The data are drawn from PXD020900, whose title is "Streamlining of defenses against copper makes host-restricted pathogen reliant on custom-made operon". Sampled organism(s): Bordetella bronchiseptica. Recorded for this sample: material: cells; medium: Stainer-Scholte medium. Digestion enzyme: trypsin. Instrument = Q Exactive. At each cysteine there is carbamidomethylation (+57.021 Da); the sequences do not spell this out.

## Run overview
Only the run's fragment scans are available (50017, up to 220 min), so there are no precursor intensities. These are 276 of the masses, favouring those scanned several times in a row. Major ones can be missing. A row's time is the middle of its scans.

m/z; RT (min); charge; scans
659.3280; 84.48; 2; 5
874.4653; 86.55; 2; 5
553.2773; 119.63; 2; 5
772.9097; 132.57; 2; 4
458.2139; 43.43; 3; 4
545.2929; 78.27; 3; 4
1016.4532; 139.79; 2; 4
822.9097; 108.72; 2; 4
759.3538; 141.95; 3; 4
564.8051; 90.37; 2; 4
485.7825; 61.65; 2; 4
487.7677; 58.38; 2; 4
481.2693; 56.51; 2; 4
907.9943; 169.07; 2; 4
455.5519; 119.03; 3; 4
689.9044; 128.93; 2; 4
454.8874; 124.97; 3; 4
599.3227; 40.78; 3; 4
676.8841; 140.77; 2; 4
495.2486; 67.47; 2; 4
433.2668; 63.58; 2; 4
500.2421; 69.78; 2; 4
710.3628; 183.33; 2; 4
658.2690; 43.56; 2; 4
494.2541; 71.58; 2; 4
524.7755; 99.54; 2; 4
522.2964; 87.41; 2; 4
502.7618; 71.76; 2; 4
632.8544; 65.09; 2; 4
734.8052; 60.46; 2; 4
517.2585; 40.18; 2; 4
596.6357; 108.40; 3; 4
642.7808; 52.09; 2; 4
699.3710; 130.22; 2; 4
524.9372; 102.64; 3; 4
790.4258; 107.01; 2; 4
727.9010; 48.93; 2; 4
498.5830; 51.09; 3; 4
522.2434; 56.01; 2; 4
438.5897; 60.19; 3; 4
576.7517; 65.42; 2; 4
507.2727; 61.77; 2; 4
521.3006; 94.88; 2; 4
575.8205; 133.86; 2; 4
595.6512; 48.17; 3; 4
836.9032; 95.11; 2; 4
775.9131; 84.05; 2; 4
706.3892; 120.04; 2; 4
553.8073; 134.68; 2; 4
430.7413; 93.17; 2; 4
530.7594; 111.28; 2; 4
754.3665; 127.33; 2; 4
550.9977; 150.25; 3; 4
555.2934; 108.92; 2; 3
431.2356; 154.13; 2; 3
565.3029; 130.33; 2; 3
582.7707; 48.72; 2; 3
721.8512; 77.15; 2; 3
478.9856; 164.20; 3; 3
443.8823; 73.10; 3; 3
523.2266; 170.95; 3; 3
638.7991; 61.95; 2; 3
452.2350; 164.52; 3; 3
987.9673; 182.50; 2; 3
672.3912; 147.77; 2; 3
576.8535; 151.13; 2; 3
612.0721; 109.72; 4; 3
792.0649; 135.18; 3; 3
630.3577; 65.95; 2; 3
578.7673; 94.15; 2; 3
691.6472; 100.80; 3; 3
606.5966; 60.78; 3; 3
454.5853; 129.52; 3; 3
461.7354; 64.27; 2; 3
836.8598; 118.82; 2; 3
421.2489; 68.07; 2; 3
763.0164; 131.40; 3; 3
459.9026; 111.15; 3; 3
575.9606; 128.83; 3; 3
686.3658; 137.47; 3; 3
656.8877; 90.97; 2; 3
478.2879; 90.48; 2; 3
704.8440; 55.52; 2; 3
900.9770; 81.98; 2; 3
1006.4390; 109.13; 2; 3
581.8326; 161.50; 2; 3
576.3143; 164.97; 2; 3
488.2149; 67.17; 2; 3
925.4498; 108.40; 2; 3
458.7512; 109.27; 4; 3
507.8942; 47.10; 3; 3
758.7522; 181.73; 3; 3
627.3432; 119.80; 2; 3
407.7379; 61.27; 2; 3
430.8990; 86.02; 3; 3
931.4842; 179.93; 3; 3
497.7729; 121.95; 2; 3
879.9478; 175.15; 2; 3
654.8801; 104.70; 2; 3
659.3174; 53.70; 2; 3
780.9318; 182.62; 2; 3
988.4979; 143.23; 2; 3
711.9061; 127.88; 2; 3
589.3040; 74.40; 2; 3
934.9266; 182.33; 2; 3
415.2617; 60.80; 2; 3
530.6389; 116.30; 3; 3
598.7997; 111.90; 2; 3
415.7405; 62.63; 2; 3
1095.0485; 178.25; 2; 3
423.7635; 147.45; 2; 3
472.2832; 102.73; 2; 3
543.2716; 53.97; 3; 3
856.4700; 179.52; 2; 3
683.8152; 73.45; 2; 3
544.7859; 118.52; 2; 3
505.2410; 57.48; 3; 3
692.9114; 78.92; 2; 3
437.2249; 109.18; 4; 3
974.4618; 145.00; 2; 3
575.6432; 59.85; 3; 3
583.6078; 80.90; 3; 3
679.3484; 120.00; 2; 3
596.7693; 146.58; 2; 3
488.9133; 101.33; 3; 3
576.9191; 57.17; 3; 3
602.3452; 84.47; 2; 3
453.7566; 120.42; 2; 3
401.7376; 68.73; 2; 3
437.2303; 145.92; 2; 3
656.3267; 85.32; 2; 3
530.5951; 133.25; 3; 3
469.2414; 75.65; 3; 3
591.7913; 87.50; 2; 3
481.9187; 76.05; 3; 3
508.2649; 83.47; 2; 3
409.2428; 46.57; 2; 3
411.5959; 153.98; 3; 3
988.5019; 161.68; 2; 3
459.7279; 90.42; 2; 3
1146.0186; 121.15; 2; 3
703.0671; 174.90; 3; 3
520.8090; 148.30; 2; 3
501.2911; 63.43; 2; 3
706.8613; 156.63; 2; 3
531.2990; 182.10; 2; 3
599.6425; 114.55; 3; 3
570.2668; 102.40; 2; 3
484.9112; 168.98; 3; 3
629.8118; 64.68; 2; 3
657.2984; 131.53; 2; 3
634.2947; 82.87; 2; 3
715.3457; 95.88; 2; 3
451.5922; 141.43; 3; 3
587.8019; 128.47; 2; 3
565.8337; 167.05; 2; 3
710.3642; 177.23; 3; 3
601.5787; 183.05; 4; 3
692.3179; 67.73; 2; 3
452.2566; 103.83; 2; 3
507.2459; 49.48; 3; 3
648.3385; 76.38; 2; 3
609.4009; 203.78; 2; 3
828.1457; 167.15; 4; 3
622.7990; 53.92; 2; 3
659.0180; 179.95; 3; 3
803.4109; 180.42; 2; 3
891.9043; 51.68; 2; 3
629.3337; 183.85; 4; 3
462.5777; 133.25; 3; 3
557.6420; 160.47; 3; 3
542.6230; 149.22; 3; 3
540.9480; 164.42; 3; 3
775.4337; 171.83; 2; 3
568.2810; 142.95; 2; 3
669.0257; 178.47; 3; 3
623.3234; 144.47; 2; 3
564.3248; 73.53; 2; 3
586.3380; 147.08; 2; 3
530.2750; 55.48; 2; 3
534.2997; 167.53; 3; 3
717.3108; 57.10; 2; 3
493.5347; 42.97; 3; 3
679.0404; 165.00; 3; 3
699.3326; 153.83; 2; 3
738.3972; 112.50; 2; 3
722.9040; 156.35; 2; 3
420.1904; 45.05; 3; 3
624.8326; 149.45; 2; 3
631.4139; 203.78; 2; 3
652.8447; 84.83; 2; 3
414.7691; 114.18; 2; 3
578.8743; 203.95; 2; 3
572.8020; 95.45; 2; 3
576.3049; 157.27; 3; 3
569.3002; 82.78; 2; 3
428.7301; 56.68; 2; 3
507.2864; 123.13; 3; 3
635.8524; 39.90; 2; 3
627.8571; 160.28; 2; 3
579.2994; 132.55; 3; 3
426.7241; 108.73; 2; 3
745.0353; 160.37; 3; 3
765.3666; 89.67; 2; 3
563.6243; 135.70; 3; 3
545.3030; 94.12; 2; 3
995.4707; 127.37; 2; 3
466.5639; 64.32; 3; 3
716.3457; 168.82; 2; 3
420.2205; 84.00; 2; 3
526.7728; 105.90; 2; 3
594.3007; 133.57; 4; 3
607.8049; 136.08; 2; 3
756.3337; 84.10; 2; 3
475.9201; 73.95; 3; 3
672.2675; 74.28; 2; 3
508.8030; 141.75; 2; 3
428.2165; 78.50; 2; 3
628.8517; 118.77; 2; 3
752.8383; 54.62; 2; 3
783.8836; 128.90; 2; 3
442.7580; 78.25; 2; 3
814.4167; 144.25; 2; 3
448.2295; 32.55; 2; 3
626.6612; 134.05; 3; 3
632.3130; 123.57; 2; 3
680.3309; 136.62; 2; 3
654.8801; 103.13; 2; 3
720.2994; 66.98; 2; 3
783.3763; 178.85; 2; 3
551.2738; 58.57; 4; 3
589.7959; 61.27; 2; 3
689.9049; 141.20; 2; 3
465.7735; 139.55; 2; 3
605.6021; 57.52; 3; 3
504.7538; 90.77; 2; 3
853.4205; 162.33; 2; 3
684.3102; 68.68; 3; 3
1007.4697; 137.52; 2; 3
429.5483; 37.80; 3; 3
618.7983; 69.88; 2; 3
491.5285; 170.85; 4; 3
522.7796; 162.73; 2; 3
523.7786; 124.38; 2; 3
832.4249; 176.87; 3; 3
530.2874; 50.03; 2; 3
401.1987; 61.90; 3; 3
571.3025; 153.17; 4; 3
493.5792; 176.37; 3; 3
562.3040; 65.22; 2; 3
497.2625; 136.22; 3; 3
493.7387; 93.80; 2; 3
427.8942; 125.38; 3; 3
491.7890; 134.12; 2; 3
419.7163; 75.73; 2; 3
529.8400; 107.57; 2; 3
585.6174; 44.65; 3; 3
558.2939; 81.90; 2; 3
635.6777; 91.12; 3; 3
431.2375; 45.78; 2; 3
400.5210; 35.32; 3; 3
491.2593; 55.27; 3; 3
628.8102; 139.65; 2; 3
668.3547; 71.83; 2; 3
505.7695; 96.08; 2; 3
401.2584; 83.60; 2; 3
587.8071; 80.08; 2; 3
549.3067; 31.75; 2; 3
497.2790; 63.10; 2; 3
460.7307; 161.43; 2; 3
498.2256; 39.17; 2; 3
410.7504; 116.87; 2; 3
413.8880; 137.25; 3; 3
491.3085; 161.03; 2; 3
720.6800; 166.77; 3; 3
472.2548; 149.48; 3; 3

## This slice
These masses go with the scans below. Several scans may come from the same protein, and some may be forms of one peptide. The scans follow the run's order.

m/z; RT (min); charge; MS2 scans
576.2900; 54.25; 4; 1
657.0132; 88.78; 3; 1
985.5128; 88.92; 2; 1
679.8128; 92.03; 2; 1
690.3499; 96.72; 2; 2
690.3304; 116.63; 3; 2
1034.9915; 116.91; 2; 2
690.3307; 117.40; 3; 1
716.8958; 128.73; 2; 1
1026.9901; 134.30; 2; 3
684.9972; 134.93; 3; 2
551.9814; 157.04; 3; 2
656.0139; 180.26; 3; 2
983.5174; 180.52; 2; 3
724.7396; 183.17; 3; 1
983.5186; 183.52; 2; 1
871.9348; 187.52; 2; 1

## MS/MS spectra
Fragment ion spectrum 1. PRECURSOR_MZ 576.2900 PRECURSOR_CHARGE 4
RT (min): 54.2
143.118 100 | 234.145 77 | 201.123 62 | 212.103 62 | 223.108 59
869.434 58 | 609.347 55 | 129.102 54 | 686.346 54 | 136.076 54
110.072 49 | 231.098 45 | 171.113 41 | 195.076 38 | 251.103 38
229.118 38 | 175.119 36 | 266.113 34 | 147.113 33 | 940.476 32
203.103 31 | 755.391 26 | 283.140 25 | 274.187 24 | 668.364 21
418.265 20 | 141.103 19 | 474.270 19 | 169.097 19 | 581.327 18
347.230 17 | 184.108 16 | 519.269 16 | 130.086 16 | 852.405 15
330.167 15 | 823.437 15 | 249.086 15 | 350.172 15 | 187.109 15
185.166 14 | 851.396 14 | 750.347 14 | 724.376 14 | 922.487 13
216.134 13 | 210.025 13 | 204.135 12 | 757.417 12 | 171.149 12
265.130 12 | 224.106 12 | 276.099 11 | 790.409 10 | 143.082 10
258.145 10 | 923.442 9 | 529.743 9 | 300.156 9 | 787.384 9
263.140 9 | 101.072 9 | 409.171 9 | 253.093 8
Interpretation: AVSYVAAAAHDKGTHHPDAEVR, 90%
Peak identities:
110.072	H immonium
136.076	Y immonium
143.118	a2
171.113	b2
175.119	y1
258.145	b3
274.187	y2
300.156	internal AEV
350.172	internal VSY
474.270	y4
686.346	y6
Further peaks fit a co-eluting peptide: NPANSSYAISK (2+, m/z 576.29): y1 147.113, b2 212.103, y2 234.145, b3 283.140, y3 347.230, y4 418.265, y5 581.327, y6 668.364, y7 755.391, y8 869.434, y9 940.476

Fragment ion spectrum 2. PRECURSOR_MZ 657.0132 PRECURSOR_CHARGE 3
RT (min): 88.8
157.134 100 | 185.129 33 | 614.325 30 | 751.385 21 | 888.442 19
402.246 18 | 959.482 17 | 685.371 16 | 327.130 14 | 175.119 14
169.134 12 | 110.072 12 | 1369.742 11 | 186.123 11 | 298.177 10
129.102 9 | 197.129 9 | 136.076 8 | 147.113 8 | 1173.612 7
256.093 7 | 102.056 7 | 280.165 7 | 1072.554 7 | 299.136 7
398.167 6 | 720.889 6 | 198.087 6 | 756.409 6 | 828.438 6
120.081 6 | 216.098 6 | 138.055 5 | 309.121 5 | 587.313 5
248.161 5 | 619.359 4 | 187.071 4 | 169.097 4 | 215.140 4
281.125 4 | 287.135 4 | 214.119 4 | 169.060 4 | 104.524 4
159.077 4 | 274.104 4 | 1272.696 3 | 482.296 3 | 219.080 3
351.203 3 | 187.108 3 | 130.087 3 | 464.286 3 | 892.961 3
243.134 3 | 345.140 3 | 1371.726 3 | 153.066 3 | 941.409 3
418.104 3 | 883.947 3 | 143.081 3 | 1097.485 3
Interpretation: AIEGSAAPVTIAHHPDVQR, 99%
Peak identities:
102.056	E immonium
110.072	H immonium
143.081	internal AA
157.134	a2
159.077	internal SA
169.060	internal EG-18
169.097	internal AP
169.134	internal PV-28
175.119	y1
185.129	b2
187.071	internal EG
197.129	internal PV
198.087	internal GSA-18
215.140	internal TI
216.098	internal GSA
243.134	internal IE
256.093	internal EGS-18
274.104	internal EGS
280.165	internal PVT-18
287.135	internal GSAA
298.177	internal PVT
345.140	internal EGSA
402.246	y3
482.296	internal PVTIA
587.313	y10(2+)
614.325	y5
619.359	internal PVTIAH
685.371	y12(2+)
720.889	y13(2+)
751.385	y6
756.409	y14(2+)
828.438	y16(2+)
883.947	y17-18(2+)
888.442	y7
892.961	y17(2+)
959.482	y8
1072.554	y9
1173.612	y10
1272.696	y11
1369.742	y12

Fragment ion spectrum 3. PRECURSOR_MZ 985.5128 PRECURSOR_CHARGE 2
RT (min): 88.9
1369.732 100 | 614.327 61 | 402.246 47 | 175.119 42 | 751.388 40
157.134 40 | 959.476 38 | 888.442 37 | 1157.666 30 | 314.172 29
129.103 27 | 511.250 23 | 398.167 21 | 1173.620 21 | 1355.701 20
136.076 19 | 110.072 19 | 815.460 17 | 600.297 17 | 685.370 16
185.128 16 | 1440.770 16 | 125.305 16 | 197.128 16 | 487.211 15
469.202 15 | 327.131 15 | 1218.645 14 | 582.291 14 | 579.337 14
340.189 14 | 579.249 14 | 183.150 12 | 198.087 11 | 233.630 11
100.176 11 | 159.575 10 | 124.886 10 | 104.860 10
Interpretation: AIEGSAAPVTIAHHPDVQR at M+1, 99%
Peak identities:
110.072	H immonium
157.134	a2
175.119	y1
185.128	b2
197.128	internal PV
314.172	b3
402.246	y3
511.250	b6-18
582.291	b7-18
600.297	b7
614.327	y5
685.370	y12(2+)
751.388	y6
888.442	y7
959.476	y8
1173.620	y10
1218.645	b13
1355.701	b14
1369.732	y12
1440.770	y13

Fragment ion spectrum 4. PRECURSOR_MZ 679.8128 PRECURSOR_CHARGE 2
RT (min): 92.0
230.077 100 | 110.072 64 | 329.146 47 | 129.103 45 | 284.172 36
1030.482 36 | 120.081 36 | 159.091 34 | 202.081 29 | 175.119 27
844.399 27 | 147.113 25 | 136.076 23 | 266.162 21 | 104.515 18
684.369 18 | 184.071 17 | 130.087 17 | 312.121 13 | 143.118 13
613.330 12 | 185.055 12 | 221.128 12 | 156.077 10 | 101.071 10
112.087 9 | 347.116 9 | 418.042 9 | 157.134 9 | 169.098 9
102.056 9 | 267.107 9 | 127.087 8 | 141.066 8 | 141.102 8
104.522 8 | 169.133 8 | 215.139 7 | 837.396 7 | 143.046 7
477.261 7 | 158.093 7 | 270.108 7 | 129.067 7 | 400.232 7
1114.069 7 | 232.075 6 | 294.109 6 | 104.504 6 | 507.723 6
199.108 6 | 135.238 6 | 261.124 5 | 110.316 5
Interpretation: NDVWCASLEHK, 99%
Peak identities:
102.056	E immonium
110.072	H immonium
129.103	y1-18
130.087	y1-17
147.113	y1
159.091	W immonium
202.081	a2
230.077	b2
232.075	internal CA
266.162	y2-18
267.107	internal EH
284.172	y2
312.121	b3-17
329.146	b3
347.116	internal WC
613.330	y5
684.369	y6
844.399	y7
1030.482	y8

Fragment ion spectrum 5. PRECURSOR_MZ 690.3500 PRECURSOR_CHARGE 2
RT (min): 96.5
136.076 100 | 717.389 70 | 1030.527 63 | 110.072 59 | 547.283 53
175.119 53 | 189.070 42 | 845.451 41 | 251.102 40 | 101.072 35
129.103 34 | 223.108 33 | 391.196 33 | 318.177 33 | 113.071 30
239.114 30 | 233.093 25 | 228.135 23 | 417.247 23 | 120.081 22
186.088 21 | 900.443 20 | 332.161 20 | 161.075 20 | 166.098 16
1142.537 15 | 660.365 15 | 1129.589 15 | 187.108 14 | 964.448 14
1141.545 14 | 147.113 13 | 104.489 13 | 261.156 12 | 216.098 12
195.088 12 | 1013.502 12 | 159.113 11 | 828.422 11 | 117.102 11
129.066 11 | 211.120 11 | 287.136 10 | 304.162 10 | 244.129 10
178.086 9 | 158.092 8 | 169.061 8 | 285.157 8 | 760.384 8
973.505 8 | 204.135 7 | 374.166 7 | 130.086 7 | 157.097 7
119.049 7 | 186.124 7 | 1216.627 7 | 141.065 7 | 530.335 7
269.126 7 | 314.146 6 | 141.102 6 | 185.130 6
Interpretation: YSVGQQGIGVSER, 99%
Peak identities:
101.072	Q immonium
129.103	internal VG-28
136.076	Y immonium
157.097	internal VG
158.092	y1-17
159.113	internal SV-28
175.119	y1
186.088	internal GQ
187.108	internal SV
223.108	a2
228.135	internal GIG
233.093	b2-18
244.129	internal SVG
251.102	b2
285.157	internal VGQ
287.136	y2-17
304.162	y2
314.146	internal GQQ
332.161	b3-18
374.166	y3-17
391.196	y3
547.283	y5
660.365	y6
717.389	y7
828.422	y8-17
845.451	y8
973.505	y9
1013.502	y10-17
1030.527	y10
1129.589	y11
1216.627	y12
Further peaks fit a co-eluting peptide: GMVQGM[Oxidation]DDIVGGGK (2+, m/z 690.32): y1 147.113, b2 189.070, y2 204.135, y3 261.156, y4 318.177, y5 417.247, y8 760.384

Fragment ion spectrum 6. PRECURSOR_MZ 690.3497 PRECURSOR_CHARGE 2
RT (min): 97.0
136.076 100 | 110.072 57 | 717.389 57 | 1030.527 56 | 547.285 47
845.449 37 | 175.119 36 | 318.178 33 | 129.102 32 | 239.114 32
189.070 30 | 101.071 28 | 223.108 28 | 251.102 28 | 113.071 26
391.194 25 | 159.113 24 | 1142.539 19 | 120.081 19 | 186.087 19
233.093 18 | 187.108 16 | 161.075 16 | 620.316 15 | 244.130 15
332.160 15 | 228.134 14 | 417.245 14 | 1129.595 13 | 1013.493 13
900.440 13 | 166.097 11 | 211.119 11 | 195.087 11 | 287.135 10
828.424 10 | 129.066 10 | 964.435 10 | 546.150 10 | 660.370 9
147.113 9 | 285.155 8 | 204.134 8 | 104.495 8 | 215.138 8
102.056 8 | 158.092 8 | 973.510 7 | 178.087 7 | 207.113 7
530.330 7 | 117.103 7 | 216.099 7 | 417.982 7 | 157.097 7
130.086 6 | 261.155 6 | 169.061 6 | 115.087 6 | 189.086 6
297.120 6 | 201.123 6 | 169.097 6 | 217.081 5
The same precursor as scan 5. The peaks in common include scan 5's y3, y5, y6, y7, y8, y9, y10 and y11.
Interpretation: YSVGQQGIGVSER, 99%
Peak identities:
101.071	Q immonium
102.056	E immonium
129.102	internal VG-28
136.076	Y immonium
157.097	internal VG
158.092	y1-17
159.113	internal SV-28
169.097	internal SV-18
175.119	y1
186.087	internal GQ
187.108	internal SV
189.086	internal SE-28
217.081	internal SE
223.108	a2
228.134	internal GIG
233.093	b2-18
244.130	internal SVG
251.102	b2
285.155	internal VGQ
287.135	y2-17
332.160	b3-18
391.194	y3
547.285	y5
660.370	y6
717.389	y7
828.424	y8-17
845.449	y8
973.510	y9
1013.493	y10-17
1030.527	y10
1129.595	y11

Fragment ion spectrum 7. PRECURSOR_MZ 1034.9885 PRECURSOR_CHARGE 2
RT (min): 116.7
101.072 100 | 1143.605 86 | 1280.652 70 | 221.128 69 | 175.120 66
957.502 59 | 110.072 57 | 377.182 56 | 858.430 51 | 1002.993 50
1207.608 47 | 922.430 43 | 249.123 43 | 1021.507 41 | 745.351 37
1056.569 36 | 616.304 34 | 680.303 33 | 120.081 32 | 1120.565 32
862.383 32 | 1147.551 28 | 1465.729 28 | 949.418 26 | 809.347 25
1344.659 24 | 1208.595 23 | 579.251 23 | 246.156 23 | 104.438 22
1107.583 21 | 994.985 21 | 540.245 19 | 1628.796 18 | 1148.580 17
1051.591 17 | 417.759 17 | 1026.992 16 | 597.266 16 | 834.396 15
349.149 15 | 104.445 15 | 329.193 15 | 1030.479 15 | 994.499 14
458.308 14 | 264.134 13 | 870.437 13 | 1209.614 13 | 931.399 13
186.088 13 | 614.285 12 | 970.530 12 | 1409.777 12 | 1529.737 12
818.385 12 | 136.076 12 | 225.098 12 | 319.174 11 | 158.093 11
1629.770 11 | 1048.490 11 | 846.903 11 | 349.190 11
Interpretation: TFQYGQHSVVLETGEM[Oxidation]AR, 99%
Peak identities:
101.072	Q immonium
110.072	H immonium
120.081	F immonium
136.076	Y immonium
158.093	y1-17
175.120	y1
186.088	internal GQ
221.128	a2
225.098	internal HS
246.156	y2
249.123	b2
329.193	y3-64
349.149	internal QYG
349.190	a3
377.182	b3
540.245	b4
579.251	y5
597.266	b5
616.304	y6-64
680.303	y6
745.351	y7-64
809.347	y7
846.903	y15(2+)
858.430	y8-64
862.383	b7
922.430	y8
931.399	b8-18
949.418	b8
957.502	y9-64
1002.993	parent-64(2+)
1021.507	y9
1030.479	b9-18
1048.490	b9
1056.569	y10-64
1120.565	y10
1143.605	y11-64
1147.551	b10
1207.608	y11
1280.652	y12-64
1344.659	y12
1529.737	y14
1628.796	y15-64

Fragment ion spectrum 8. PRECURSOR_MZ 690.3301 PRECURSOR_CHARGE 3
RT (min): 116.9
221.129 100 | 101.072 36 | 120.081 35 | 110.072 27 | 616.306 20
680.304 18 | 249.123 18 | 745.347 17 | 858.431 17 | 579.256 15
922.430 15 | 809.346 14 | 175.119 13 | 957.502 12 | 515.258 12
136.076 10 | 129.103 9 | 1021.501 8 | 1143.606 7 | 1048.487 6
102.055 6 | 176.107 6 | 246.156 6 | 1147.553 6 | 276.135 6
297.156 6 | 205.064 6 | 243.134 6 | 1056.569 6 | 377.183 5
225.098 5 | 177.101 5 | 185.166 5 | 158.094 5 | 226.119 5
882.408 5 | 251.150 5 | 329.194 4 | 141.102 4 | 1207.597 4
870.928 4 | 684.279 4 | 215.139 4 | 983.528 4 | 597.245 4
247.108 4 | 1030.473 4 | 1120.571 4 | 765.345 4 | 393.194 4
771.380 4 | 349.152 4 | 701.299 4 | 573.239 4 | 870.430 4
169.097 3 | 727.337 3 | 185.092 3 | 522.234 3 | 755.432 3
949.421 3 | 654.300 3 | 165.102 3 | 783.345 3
Same neutral mass as scan 7, in a different charge state and at about the same time. Shared peaks include that scan's y2, y5, y6, y7, y8, y9, y10 and y11.
Interpretation: TFQYGQHSVVLETGEM[Oxidation]AR, 99%
Peak identities:
101.072	Q immonium
102.055	E immonium
110.072	H immonium
120.081	F immonium
136.076	Y immonium
158.094	y1-17
175.119	y1
215.139	internal LE-28
221.129	a2
225.098	internal HS
243.134	internal LE
246.156	y2
249.123	b2
276.135	internal FQ
329.194	y3-64
349.152	internal QYG
377.183	b3
393.194	y3
515.258	y5-64
522.234	y4
579.256	y5
616.306	y6-64
680.304	y6
745.347	y7-64
809.346	y7
858.431	y8-64
922.430	y8
949.421	b8
957.502	y9-64
1021.501	y9
1030.473	b9-18
1048.487	b9
1056.569	y10-64
1120.571	y10
1143.606	y11-64
1147.553	b10
1207.597	y11

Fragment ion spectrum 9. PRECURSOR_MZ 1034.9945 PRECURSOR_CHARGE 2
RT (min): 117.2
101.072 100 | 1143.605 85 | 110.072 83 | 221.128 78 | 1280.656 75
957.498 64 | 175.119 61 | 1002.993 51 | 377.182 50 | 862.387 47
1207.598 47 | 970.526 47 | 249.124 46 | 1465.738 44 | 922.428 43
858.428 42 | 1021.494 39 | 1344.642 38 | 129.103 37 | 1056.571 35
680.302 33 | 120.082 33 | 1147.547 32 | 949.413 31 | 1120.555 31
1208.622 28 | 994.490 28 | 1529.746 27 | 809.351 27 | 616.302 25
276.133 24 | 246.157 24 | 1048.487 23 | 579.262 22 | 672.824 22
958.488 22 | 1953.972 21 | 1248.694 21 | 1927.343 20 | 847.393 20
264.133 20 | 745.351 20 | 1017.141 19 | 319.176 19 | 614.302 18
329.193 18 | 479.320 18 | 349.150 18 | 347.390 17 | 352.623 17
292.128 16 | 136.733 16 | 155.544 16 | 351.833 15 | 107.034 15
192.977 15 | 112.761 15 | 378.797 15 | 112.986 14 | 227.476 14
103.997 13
Same neutral mass as scan 8, in a different charge state and at about the same time. The peaks in common include scan 8's y2, y5, y6, y7, y8, y9, y10 and y11.
Interpretation: TFQYGQHSVVLETGEM[Oxidation]AR, 99%
Peak identities:
101.072	Q immonium
110.072	H immonium
120.082	F immonium
175.119	y1
221.128	a2
246.157	y2
249.124	b2
264.133	internal QY-28
276.133	internal FQ
292.128	internal QY
329.193	y3-64
349.150	internal QYG
377.182	b3
579.262	y5
616.302	y6-64
672.824	y12(2+)
680.302	y6
745.351	y7-64
809.351	y7
858.428	y8-64
862.387	b7
922.428	y8
949.413	b8
957.498	y9-64
1002.993	parent-64(2+)
1021.494	y9
1048.487	b9
1056.571	y10-64
1120.555	y10
1143.605	y11-64
1147.547	b10
1207.598	y11
1280.656	y12-64
1344.642	y12
1465.738	y14-64
1529.746	y14

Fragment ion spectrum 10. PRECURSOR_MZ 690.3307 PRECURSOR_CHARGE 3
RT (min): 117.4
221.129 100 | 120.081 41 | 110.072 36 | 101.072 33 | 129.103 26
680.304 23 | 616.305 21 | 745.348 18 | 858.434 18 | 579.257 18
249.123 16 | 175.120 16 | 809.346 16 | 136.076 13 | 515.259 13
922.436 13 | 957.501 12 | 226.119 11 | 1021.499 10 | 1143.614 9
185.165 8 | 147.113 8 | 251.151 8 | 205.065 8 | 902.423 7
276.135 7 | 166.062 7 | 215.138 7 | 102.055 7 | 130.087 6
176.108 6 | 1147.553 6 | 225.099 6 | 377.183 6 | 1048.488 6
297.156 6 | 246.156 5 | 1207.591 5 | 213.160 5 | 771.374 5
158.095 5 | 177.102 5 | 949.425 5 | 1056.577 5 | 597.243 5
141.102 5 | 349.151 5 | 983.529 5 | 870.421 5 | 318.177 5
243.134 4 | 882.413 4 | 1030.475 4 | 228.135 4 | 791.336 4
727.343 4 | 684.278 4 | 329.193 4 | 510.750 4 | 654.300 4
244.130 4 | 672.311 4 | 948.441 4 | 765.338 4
The same precursor as scan 8. Shared peaks include scan 8's y1, y2, y5, y6, y7, y8, y9 and y11.
Interpretation: TFQYGQHSVVLETGEM[Oxidation]AR, 99%
Peak identities:
101.072	Q immonium
102.055	E immonium
110.072	H immonium
120.081	F immonium
136.076	Y immonium
158.095	y1-17
175.120	y1
185.165	internal VL-28
213.160	internal VL
215.138	internal LE-28
221.129	a2
225.099	internal HS
243.134	internal LE
246.156	y2
249.123	b2
276.135	internal FQ
329.193	y3-64
349.151	internal QYG
377.183	b3
515.259	y5-64
579.257	y5
616.305	y6-64
680.304	y6
745.348	y7-64
791.336	y7-18
809.346	y7
858.434	y8-64
902.423	y16-17(2+)
922.436	y8
949.425	b8
957.501	y9-64
1021.499	y9
1030.475	b9-18
1048.488	b9
1056.577	y10-64
1147.553	b10
1207.591	y11

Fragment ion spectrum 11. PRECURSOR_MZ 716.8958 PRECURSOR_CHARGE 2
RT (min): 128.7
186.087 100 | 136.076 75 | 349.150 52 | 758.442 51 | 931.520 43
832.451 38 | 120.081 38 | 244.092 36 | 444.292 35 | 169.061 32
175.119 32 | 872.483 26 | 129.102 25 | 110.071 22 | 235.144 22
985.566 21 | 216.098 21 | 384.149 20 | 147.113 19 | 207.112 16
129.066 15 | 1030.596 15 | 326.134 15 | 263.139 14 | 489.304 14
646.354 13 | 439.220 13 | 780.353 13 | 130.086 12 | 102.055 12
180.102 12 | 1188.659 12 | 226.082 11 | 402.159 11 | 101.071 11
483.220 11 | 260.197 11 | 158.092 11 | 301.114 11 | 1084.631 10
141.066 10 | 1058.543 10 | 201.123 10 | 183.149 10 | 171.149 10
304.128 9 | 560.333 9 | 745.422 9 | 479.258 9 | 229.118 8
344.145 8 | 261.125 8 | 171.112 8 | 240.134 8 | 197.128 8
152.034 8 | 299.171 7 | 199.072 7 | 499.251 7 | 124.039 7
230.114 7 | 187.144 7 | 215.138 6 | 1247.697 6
Interpretation: GQYVLNPTATQLK, 99%
Peak identities:
101.071	Q immonium
129.102	y1-18
130.086	y1-17
136.076	Y immonium
147.113	y1
158.092	a2
169.061	b2-17
186.087	b2
260.197	y2
349.150	b3
489.304	y4
499.251	internal PTATQ
758.442	y7
872.483	y8
985.566	y9
1084.631	y10
1247.697	y11

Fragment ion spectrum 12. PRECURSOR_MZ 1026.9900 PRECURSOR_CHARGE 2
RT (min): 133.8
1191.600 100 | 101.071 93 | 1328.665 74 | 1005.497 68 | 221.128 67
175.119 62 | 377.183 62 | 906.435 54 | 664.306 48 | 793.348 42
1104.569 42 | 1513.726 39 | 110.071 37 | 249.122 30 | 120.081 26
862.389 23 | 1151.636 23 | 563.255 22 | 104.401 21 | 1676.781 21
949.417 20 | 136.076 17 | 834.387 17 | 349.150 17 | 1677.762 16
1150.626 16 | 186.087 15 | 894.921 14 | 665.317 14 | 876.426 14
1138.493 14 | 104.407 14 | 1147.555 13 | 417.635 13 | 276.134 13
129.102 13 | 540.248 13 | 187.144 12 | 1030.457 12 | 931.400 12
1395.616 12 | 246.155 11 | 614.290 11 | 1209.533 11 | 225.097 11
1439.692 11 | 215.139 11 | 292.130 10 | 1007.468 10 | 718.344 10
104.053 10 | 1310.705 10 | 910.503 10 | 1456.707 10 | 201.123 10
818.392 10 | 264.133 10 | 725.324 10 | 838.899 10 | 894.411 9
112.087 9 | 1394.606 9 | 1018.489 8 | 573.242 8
Compared with scan 7, the neutral mass is about 16.00 Da lighter. Recurring here: that scan's b2, b3, b4, b7, b8, b10, y1 and y2. Shifted by that mass: scan 7's y5 to 563.255, y6 to 664.306, y7 to 793.348, y8 to 906.435, y9 to 1005.497.
Interpretation: TFQYGQHSVVLETGEMAR, 99%
Peak identities:
101.071	Q immonium
104.053	M immonium
110.071	H immonium
112.087	R-17 immonium
120.081	F immonium
136.076	Y immonium
175.119	y1
186.087	internal GQ
221.128	a2
225.097	internal HS
246.155	y2
249.122	b2
264.133	internal QY-28
276.134	internal FQ
292.130	internal QY
349.150	internal QYG
377.183	b3
540.248	b4
563.255	y5
664.306	y6
725.324	b6
793.348	y7
834.387	a7
838.899	b15(2+)
862.389	b7
894.411	y16-17(2+)
894.921	y16-17(2+) iso1
906.435	y8
931.400	b8-18
949.417	b8
1005.497	y9
1018.489	parent-17(2+)
1030.457	b9-18
1104.569	y10
1147.555	b10
1191.600	y11
1328.665	y12
1439.692	y13-17
1456.707	y13
1513.726	y14
1676.781	b15

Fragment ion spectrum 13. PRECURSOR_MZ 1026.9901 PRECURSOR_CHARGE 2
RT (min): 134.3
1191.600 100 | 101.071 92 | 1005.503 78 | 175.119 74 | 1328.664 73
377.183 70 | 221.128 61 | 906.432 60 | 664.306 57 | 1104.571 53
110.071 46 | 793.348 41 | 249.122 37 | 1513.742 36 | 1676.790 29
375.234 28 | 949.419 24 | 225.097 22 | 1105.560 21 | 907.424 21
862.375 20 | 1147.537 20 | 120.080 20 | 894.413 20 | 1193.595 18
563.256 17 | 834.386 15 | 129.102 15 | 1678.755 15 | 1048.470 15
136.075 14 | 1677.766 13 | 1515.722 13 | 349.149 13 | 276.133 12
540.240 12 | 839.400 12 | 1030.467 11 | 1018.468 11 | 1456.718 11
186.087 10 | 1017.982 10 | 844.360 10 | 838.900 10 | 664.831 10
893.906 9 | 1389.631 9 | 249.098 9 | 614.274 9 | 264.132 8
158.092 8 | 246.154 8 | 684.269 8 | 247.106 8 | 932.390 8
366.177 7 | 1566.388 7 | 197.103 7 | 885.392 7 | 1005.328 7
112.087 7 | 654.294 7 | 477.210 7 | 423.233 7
The same precursor as scan 12. Recurring here: that scan's y7, y8, y9, y10, y11, y12, y13 and y14.
Interpretation: TFQYGQHSVVLETGEMAR, 99%
Peak identities:
101.071	Q immonium
110.071	H immonium
112.087	R-17 immonium
120.080	F immonium
136.075	Y immonium
158.092	y1-17
175.119	y1
186.087	internal GQ
197.103	internal HS-28
221.128	a2
225.097	internal HS
246.154	y2
249.122	b2
276.133	internal FQ
349.149	internal QYG
377.183	b3
423.233	internal HSVV
477.210	internal QYGQ
540.240	b4
563.256	y5
664.306	y6
664.831	y12(2+)
793.348	y7
834.386	a7
838.900	b15(2+)
839.400	b15(2+) iso1
844.360	b7-18
862.375	b7
894.413	y16-17(2+)
906.432	y8
932.390	b8-17
949.419	b8
1005.503	y9
1017.982	parent-18(2+)
1018.468	parent-17(2+)
1030.467	b9-18
1048.470	b9
1104.571	y10
1147.537	b10
1191.600	y11
1328.664	y12
1456.718	y13
1513.742	y14
1676.790	b15

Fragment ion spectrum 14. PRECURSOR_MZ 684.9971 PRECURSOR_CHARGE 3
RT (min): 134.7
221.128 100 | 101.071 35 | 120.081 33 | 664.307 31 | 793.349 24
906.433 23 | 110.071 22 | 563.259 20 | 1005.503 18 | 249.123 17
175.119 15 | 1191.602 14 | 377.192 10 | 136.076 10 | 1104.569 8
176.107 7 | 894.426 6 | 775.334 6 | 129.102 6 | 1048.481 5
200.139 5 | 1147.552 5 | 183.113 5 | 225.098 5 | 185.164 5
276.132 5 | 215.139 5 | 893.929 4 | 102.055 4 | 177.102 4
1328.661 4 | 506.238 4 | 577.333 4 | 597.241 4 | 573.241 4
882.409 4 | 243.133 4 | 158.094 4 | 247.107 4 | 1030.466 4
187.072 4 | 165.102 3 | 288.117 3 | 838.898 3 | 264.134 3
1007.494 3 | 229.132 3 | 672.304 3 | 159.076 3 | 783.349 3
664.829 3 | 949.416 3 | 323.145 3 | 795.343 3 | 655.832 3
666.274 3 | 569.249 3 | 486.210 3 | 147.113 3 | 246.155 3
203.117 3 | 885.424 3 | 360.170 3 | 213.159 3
Same neutral mass as scan 13, at another charge and at about the same time. The peaks in common include that scan's y6, y7, y8, y9, y10, y11, y12 and y12(2+).
Interpretation: TFQYGQHSVVLETGEMAR, 99%
Peak identities:
101.071	Q immonium
102.055	E immonium
110.071	H immonium
120.081	F immonium
136.076	Y immonium
158.094	y1-17
159.076	internal TG
175.119	y1
185.164	internal VL-28
187.072	internal GE
213.159	internal VL
215.139	internal LE-28
221.128	a2
225.098	internal HS
229.132	y2-17
243.133	internal LE
246.155	y2
249.123	b2
276.132	internal FQ
288.117	internal ETG
323.145	internal GQH
360.170	y3-17
377.192	y3
486.210	internal YGQH
506.238	y4
563.259	y5
655.832	y12-18(2+)
664.307	y6
664.829	y12(2+)
775.334	y7-18
793.349	y7
838.898	b15(2+)
893.929	y16-18(2+)
894.426	y16-17(2+)
906.433	y8
949.416	b8
1005.503	y9
1030.466	b9-18
1048.481	b9
1104.569	y10
1147.552	b10
1191.602	y11
1328.661	y12

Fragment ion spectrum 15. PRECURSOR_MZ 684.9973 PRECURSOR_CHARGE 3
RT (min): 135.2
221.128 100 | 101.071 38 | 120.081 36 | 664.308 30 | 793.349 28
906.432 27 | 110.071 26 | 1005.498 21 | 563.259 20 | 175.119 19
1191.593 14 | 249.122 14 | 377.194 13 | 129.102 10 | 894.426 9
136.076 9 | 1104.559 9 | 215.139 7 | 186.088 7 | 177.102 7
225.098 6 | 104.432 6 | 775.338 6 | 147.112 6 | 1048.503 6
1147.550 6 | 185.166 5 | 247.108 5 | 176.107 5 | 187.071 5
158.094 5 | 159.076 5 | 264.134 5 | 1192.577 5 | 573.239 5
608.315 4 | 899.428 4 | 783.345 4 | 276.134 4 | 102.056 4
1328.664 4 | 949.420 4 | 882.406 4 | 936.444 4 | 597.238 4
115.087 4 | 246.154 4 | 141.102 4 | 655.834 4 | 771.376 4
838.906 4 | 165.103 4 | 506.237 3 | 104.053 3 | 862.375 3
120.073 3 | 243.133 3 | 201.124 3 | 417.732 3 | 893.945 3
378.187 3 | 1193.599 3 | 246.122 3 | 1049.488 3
Same precursor as scan 14. Recurring here: that scan's y5, y6, y7, y8, y9, y10, y11 and y12.
Interpretation: TFQYGQHSVVLETGEMAR, 99%
Peak identities:
101.071	Q immonium
102.056	E immonium
104.053	M immonium
110.071	H immonium
120.081	F immonium
136.076	Y immonium
158.094	y1-17
159.076	internal TG
175.119	y1
186.088	internal GQ
187.071	internal GE
215.139	internal LE-28
221.128	a2
225.098	internal HS
243.133	internal LE
246.154	y2
249.122	b2
276.134	internal FQ
377.194	y3
506.237	y4
563.259	y5
655.834	y12-18(2+)
664.308	y6
775.338	y7-18
793.349	y7
838.906	b15(2+)
862.375	b7
894.426	y16-17(2+)
906.432	y8
949.420	b8
1005.498	y9
1104.559	y10
1147.550	b10
1191.593	y11
1328.664	y12

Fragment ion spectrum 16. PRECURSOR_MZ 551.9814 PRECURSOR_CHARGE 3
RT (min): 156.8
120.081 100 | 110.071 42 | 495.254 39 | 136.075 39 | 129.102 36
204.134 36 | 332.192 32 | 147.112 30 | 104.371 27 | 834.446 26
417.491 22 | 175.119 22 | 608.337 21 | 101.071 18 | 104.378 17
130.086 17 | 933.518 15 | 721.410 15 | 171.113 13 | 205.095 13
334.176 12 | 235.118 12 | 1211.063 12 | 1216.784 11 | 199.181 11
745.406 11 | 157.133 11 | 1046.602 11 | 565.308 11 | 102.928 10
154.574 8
Interpretation: LGIHGSPTAVLLYGAGK, 99%
Peak identities:
110.071	H immonium
129.102	y1-18
130.086	y1-17
136.075	Y immonium
147.112	y1
171.113	b2
204.134	y2
332.192	y4
334.176	internal LYG
495.254	y5
565.308	b6
608.337	y6
834.446	b9
933.518	b10
1046.602	b11

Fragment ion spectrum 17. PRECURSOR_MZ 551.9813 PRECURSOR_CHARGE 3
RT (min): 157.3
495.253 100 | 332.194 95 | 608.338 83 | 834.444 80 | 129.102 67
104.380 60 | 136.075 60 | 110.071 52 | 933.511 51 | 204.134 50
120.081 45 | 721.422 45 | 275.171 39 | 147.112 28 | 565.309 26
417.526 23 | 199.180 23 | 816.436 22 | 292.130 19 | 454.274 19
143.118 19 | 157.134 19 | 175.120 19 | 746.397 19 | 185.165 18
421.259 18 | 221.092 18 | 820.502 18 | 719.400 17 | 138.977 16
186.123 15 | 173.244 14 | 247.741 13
The same precursor as scan 16. Shared peaks include scan 16's b6, b9, b10, y1, y2, y4, y5 and y6.
Interpretation: LGIHGSPTAVLLYGAGK, 99%
Peak identities:
110.071	H immonium
129.102	y1-18
136.075	Y immonium
143.118	a2
147.112	y1
186.123	y2-18
204.134	y2
221.092	internal YG
275.171	y3
292.130	internal YGA
332.194	y4
421.259	b4
495.253	y5
565.309	b6
608.338	y6
721.422	y7
816.436	b9-18
834.444	b9
933.511	b10

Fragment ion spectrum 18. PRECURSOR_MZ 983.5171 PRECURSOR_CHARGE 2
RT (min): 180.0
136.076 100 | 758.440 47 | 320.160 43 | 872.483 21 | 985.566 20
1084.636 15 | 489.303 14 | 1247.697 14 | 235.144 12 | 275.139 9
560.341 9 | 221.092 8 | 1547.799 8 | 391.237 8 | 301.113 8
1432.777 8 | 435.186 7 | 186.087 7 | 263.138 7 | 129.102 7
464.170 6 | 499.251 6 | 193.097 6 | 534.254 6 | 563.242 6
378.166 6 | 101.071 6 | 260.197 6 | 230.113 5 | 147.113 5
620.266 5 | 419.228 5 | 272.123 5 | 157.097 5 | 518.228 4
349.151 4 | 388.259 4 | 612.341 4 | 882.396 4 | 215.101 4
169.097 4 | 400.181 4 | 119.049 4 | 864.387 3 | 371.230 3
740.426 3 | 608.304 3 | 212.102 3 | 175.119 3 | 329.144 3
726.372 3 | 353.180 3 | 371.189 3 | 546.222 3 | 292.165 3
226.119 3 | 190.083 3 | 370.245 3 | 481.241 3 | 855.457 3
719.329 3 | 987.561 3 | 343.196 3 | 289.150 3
Compared with scan 11, the neutral mass is about 533.24 Da heavier. Shared peaks include that scan's y1, y2, y4, y7, y8, y9, y10 and y11. Shifted by that mass: scan 11's b2 to 719.329 (b7 here), b3 to 882.396 (b8 here).
Interpretation: VGYVDGQYVLNPTATQLK, 99%
Peak identities:
101.071	Q immonium
129.102	a2
136.076	Y immonium
147.113	y1
157.097	b2
186.087	internal GQ
193.097	internal GY-28
212.102	internal NP
215.101	internal VD
221.092	internal GY
230.113	internal TQ
235.144	internal YV-28
260.197	y2
263.138	internal YV
272.123	internal VDG
292.165	a3
301.113	internal DGQ
320.160	b3
343.196	internal TQL
349.151	internal GQY
370.245	y3-18
371.189	internal PTAT
371.230	y3-17
378.166	internal YVD
388.259	y3
400.181	internal VDGQ
419.228	b4
435.186	internal GYVD
489.303	y4
499.251	internal PTATQ
534.254	b5
560.341	y5
719.329	b7
740.426	y7-18
758.440	y7
855.457	y8-17
864.387	b8-18
872.483	y8
882.396	b8
985.566	y9
1084.636	y10
1247.697	y11
1432.777	y13
1547.799	y14

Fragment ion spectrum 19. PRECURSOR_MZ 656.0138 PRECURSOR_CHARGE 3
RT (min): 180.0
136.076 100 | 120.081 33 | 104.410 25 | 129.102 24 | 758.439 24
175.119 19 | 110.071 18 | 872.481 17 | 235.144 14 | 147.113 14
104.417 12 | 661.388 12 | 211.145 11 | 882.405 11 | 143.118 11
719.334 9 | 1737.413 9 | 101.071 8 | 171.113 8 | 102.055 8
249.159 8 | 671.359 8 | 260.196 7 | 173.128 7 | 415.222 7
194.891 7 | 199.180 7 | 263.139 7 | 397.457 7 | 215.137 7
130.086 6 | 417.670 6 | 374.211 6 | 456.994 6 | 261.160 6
Same neutral mass as scan 18, at another charge and at about the same time. Shared peaks include that scan's b7, b8, y1, y2, y7 and y8.
Interpretation: VGYVDGQYVLNPTATQLK, 90%
Peak identities:
101.071	Q immonium
129.102	a2
130.086	y1-17
136.076	Y immonium
147.113	y1
235.144	internal YV-28
260.196	y2
263.139	internal YV
661.388	y6
719.334	b7
758.439	y7
872.481	y8
882.405	b8

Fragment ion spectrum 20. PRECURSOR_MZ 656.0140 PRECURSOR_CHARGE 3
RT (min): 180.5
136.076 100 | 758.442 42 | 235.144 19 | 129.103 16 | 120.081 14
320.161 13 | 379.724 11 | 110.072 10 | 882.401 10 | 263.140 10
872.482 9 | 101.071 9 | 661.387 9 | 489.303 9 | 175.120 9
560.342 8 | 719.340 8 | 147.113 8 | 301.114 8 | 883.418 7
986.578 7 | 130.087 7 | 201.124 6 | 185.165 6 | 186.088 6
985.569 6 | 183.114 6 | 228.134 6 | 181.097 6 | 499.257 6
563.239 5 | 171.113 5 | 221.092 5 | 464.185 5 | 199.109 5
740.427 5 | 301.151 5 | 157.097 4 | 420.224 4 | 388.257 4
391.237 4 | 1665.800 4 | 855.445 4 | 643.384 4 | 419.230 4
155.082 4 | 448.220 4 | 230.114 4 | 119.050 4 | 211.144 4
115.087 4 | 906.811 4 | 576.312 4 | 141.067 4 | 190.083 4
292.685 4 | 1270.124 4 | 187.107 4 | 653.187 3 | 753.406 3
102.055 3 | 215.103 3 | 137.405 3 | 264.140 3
The same neutral mass as scan 18, at another charge. Shared peaks include that scan's b8, y1, y3, y4, y5, y7, y8 and y9.
Interpretation: VGYVDGQYVLNPTATQLK, 99%
Peak identities:
101.071	Q immonium
129.103	a2
130.087	y1-17
136.076	Y immonium
147.113	y1
157.097	b2
171.113	internal PT-28
181.097	internal PT-18
186.088	internal GQ
187.107	internal VD-28
199.109	internal PT
215.103	internal VD
221.092	internal GY
228.134	internal LN
230.114	internal TQ
235.144	internal YV-28
263.140	internal YV
301.114	internal DGQ
301.151	internal ATQ
320.161	b3
379.724	y7(2+)
388.257	y3
391.237	a4
419.230	b4
448.220	internal GQYV
489.303	y4
560.342	y5
643.384	y6-18
661.387	y6
719.340	b7
740.427	y7-18
758.442	y7
872.482	y8
882.401	b8
985.569	y9
986.578	y9 iso1

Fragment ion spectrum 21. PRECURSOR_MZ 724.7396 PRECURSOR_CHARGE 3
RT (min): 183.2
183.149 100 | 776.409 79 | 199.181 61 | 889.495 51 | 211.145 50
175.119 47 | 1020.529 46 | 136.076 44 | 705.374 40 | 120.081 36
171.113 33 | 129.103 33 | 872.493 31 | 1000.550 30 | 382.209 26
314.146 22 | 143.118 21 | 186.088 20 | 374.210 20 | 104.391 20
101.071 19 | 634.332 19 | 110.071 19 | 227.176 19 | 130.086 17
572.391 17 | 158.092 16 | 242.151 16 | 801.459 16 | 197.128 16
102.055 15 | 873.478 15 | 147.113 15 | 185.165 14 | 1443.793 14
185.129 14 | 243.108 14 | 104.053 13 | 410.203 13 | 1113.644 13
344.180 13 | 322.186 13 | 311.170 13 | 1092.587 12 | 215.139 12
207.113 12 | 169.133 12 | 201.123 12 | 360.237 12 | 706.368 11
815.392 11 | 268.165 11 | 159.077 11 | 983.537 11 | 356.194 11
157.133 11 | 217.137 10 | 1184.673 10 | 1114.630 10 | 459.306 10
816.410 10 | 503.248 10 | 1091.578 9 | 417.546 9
Interpretation: ILPIYEGTTAIQANDLVGRK, 99%
Peak identities:
101.071	Q immonium
102.055	E immonium
129.103	y1-18
130.086	y1-17
136.076	Y immonium
147.113	y1
199.181	a2
227.176	b2
314.146	internal QAN
360.237	y3
374.210	internal PIY
459.306	y4
503.248	internal PIYE
572.391	y5
801.459	y7
872.493	y8
983.537	y9-17
1000.550	y9
1113.644	y10
1184.673	y11
1443.793	y14

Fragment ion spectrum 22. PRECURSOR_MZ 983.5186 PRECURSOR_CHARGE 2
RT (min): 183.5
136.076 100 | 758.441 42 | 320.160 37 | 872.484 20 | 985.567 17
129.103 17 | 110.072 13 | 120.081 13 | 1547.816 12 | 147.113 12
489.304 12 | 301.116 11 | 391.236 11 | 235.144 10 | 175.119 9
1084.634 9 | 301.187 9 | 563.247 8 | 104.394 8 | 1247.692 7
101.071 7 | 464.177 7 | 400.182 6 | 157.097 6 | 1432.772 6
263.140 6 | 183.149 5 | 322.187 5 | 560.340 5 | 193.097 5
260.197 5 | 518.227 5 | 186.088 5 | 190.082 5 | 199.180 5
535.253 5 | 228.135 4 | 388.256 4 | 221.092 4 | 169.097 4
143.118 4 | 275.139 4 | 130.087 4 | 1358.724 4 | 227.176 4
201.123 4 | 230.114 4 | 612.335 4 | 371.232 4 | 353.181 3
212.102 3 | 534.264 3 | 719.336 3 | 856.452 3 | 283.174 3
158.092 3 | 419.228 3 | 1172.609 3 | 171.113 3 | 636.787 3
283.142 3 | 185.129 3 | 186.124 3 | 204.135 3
Same neutral mass as scan 20, in a different charge state, but 3 min later. Shared peaks include that scan's b7, y1, y3, y4, y5, y7, y8 and y9.
Interpretation: VGYVDGQYVLNPTATQLK, 99%
Peak identities:
101.071	Q immonium
129.103	a2
130.087	y1-17
136.076	Y immonium
147.113	y1
157.097	b2
158.092	internal GQ-28
186.088	internal GQ
193.097	internal GY-28
212.102	internal NP
221.092	internal GY
228.135	internal LN
230.114	internal TQ
235.144	internal YV-28
260.197	y2
263.140	internal YV
301.116	internal DGQ
320.160	b3
371.232	y3-17
388.256	y3
391.236	a4
400.182	internal VDGQ
419.228	b4
464.177	internal DGQY
489.304	y4
560.340	y5
612.335	internal PTATQL
719.336	b7
758.441	y7
872.484	y8
985.567	y9
1084.634	y10
1247.692	y11
1358.724	y12-17
1432.772	y13
1547.816	y14

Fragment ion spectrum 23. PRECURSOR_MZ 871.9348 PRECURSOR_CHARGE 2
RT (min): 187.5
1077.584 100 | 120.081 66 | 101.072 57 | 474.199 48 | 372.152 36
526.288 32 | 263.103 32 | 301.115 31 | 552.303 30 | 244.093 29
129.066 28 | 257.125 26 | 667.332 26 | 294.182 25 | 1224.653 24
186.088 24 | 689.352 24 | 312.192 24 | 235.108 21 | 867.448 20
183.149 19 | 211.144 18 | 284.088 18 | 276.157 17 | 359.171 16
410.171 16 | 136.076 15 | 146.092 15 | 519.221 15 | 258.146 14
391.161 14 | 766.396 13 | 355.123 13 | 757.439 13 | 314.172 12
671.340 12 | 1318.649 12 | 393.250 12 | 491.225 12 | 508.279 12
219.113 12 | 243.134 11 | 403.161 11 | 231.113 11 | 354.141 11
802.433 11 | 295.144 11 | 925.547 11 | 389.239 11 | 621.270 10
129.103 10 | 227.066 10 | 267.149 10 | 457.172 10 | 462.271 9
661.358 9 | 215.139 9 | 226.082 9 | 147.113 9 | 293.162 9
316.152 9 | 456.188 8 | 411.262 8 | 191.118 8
Interpretation: AGQDFFPLTVDYIEK, 99%
Peak identities:
101.072	a2
120.081	F immonium
129.066	b2
129.103	y1-18
136.076	Y immonium
147.113	y1
183.149	internal PL-28
186.088	internal GQ
211.144	internal PL
215.139	internal LT
235.108	internal DF-28
243.134	internal IE
244.093	internal QD
257.125	b3
258.146	y2-18
263.103	internal DF
267.149	internal FF-28
276.157	y2
294.182	internal PLT-18
295.144	internal FF
301.115	internal GQD
312.192	internal PLT
316.152	internal TVD
354.141	b4-18
355.123	b4-17
372.152	b4
389.239	y3
391.161	internal QDF
410.171	internal DFF
411.262	internal PLTV
491.225	a5
519.221	b5
526.288	internal PLTVD
552.303	y4
667.332	y5
689.352	internal PLTVDY
766.396	y6
867.448	y7
1077.584	y9
1224.653	y10

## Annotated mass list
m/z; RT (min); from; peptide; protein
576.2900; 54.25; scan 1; AVSYVAAAAHDKGTHHPDAEVR; Acyl-CoA dehydrogenase N-terminal domain protein (A0ABR4R9K2)
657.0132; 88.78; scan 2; AIEGSAAPVTIAHHPDVQR; Acyl-CoA dehydrogenase N-terminal domain protein (A0ABR4R9K2)
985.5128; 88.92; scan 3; AIEGSAAPVTIAHHPDVQR at M+1; Acyl-CoA dehydrogenase N-terminal domain protein (A0ABR4R9K2)
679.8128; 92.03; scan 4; NDVWCASLEHK; Acyl-CoA dehydrogenase N-terminal domain protein (A0ABR4R9K2)
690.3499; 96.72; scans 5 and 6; YSVGQQGIGVSER; Acyl-CoA dehydrogenase N-terminal domain protein (A0ABR4R9K2)
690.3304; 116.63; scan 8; TFQYGQHSVVLETGEM[Oxidation]AR; pnp
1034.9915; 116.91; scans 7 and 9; TFQYGQHSVVLETGEM[Oxidation]AR; pnp
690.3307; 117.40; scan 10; TFQYGQHSVVLETGEM[Oxidation]AR; pnp
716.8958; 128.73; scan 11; GQYVLNPTATQLK; pnp
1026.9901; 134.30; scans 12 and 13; TFQYGQHSVVLETGEMAR; pnp
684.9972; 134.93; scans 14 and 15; TFQYGQHSVVLETGEMAR; pnp
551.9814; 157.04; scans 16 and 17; LGIHGSPTAVLLYGAGK; Acyl-CoA dehydrogenase N-terminal domain protein (A0ABR4R9K2)
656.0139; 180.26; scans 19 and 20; VGYVDGQYVLNPTATQLK; pnp
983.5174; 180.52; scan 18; VGYVDGQYVLNPTATQLK; pnp
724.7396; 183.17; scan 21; ILPIYEGTTAIQANDLVGRK; Acyl-CoA dehydrogenase N-terminal domain protein (A0ABR4R9K2)
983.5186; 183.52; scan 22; VGYVDGQYVLNPTATQLK; pnp
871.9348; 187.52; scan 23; AGQDFFPLTVDYIEK; pnp

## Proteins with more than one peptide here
- Scans 1, 2, 3, 4, 5, 6, 16, 17 and 21: 6 peptides of Acyl-CoA dehydrogenase N-terminal domain protein (L490_3309, A0ABR4R9K2). These scans cover residues 245-272, 303-315, 332-350, 364-385 and 438-457 of its 608 residues.
- Scans 7, 8, 9, 10, 11, 12, 13, 14, 15, 18, 19, 20, 22 and 23: 4 peptides of Polyribonucleotide nucleotidyltransferase (pnp, Q7WCQ0). These scans cover residues 8-25, 52-66 and 154-171 of its 719 residues.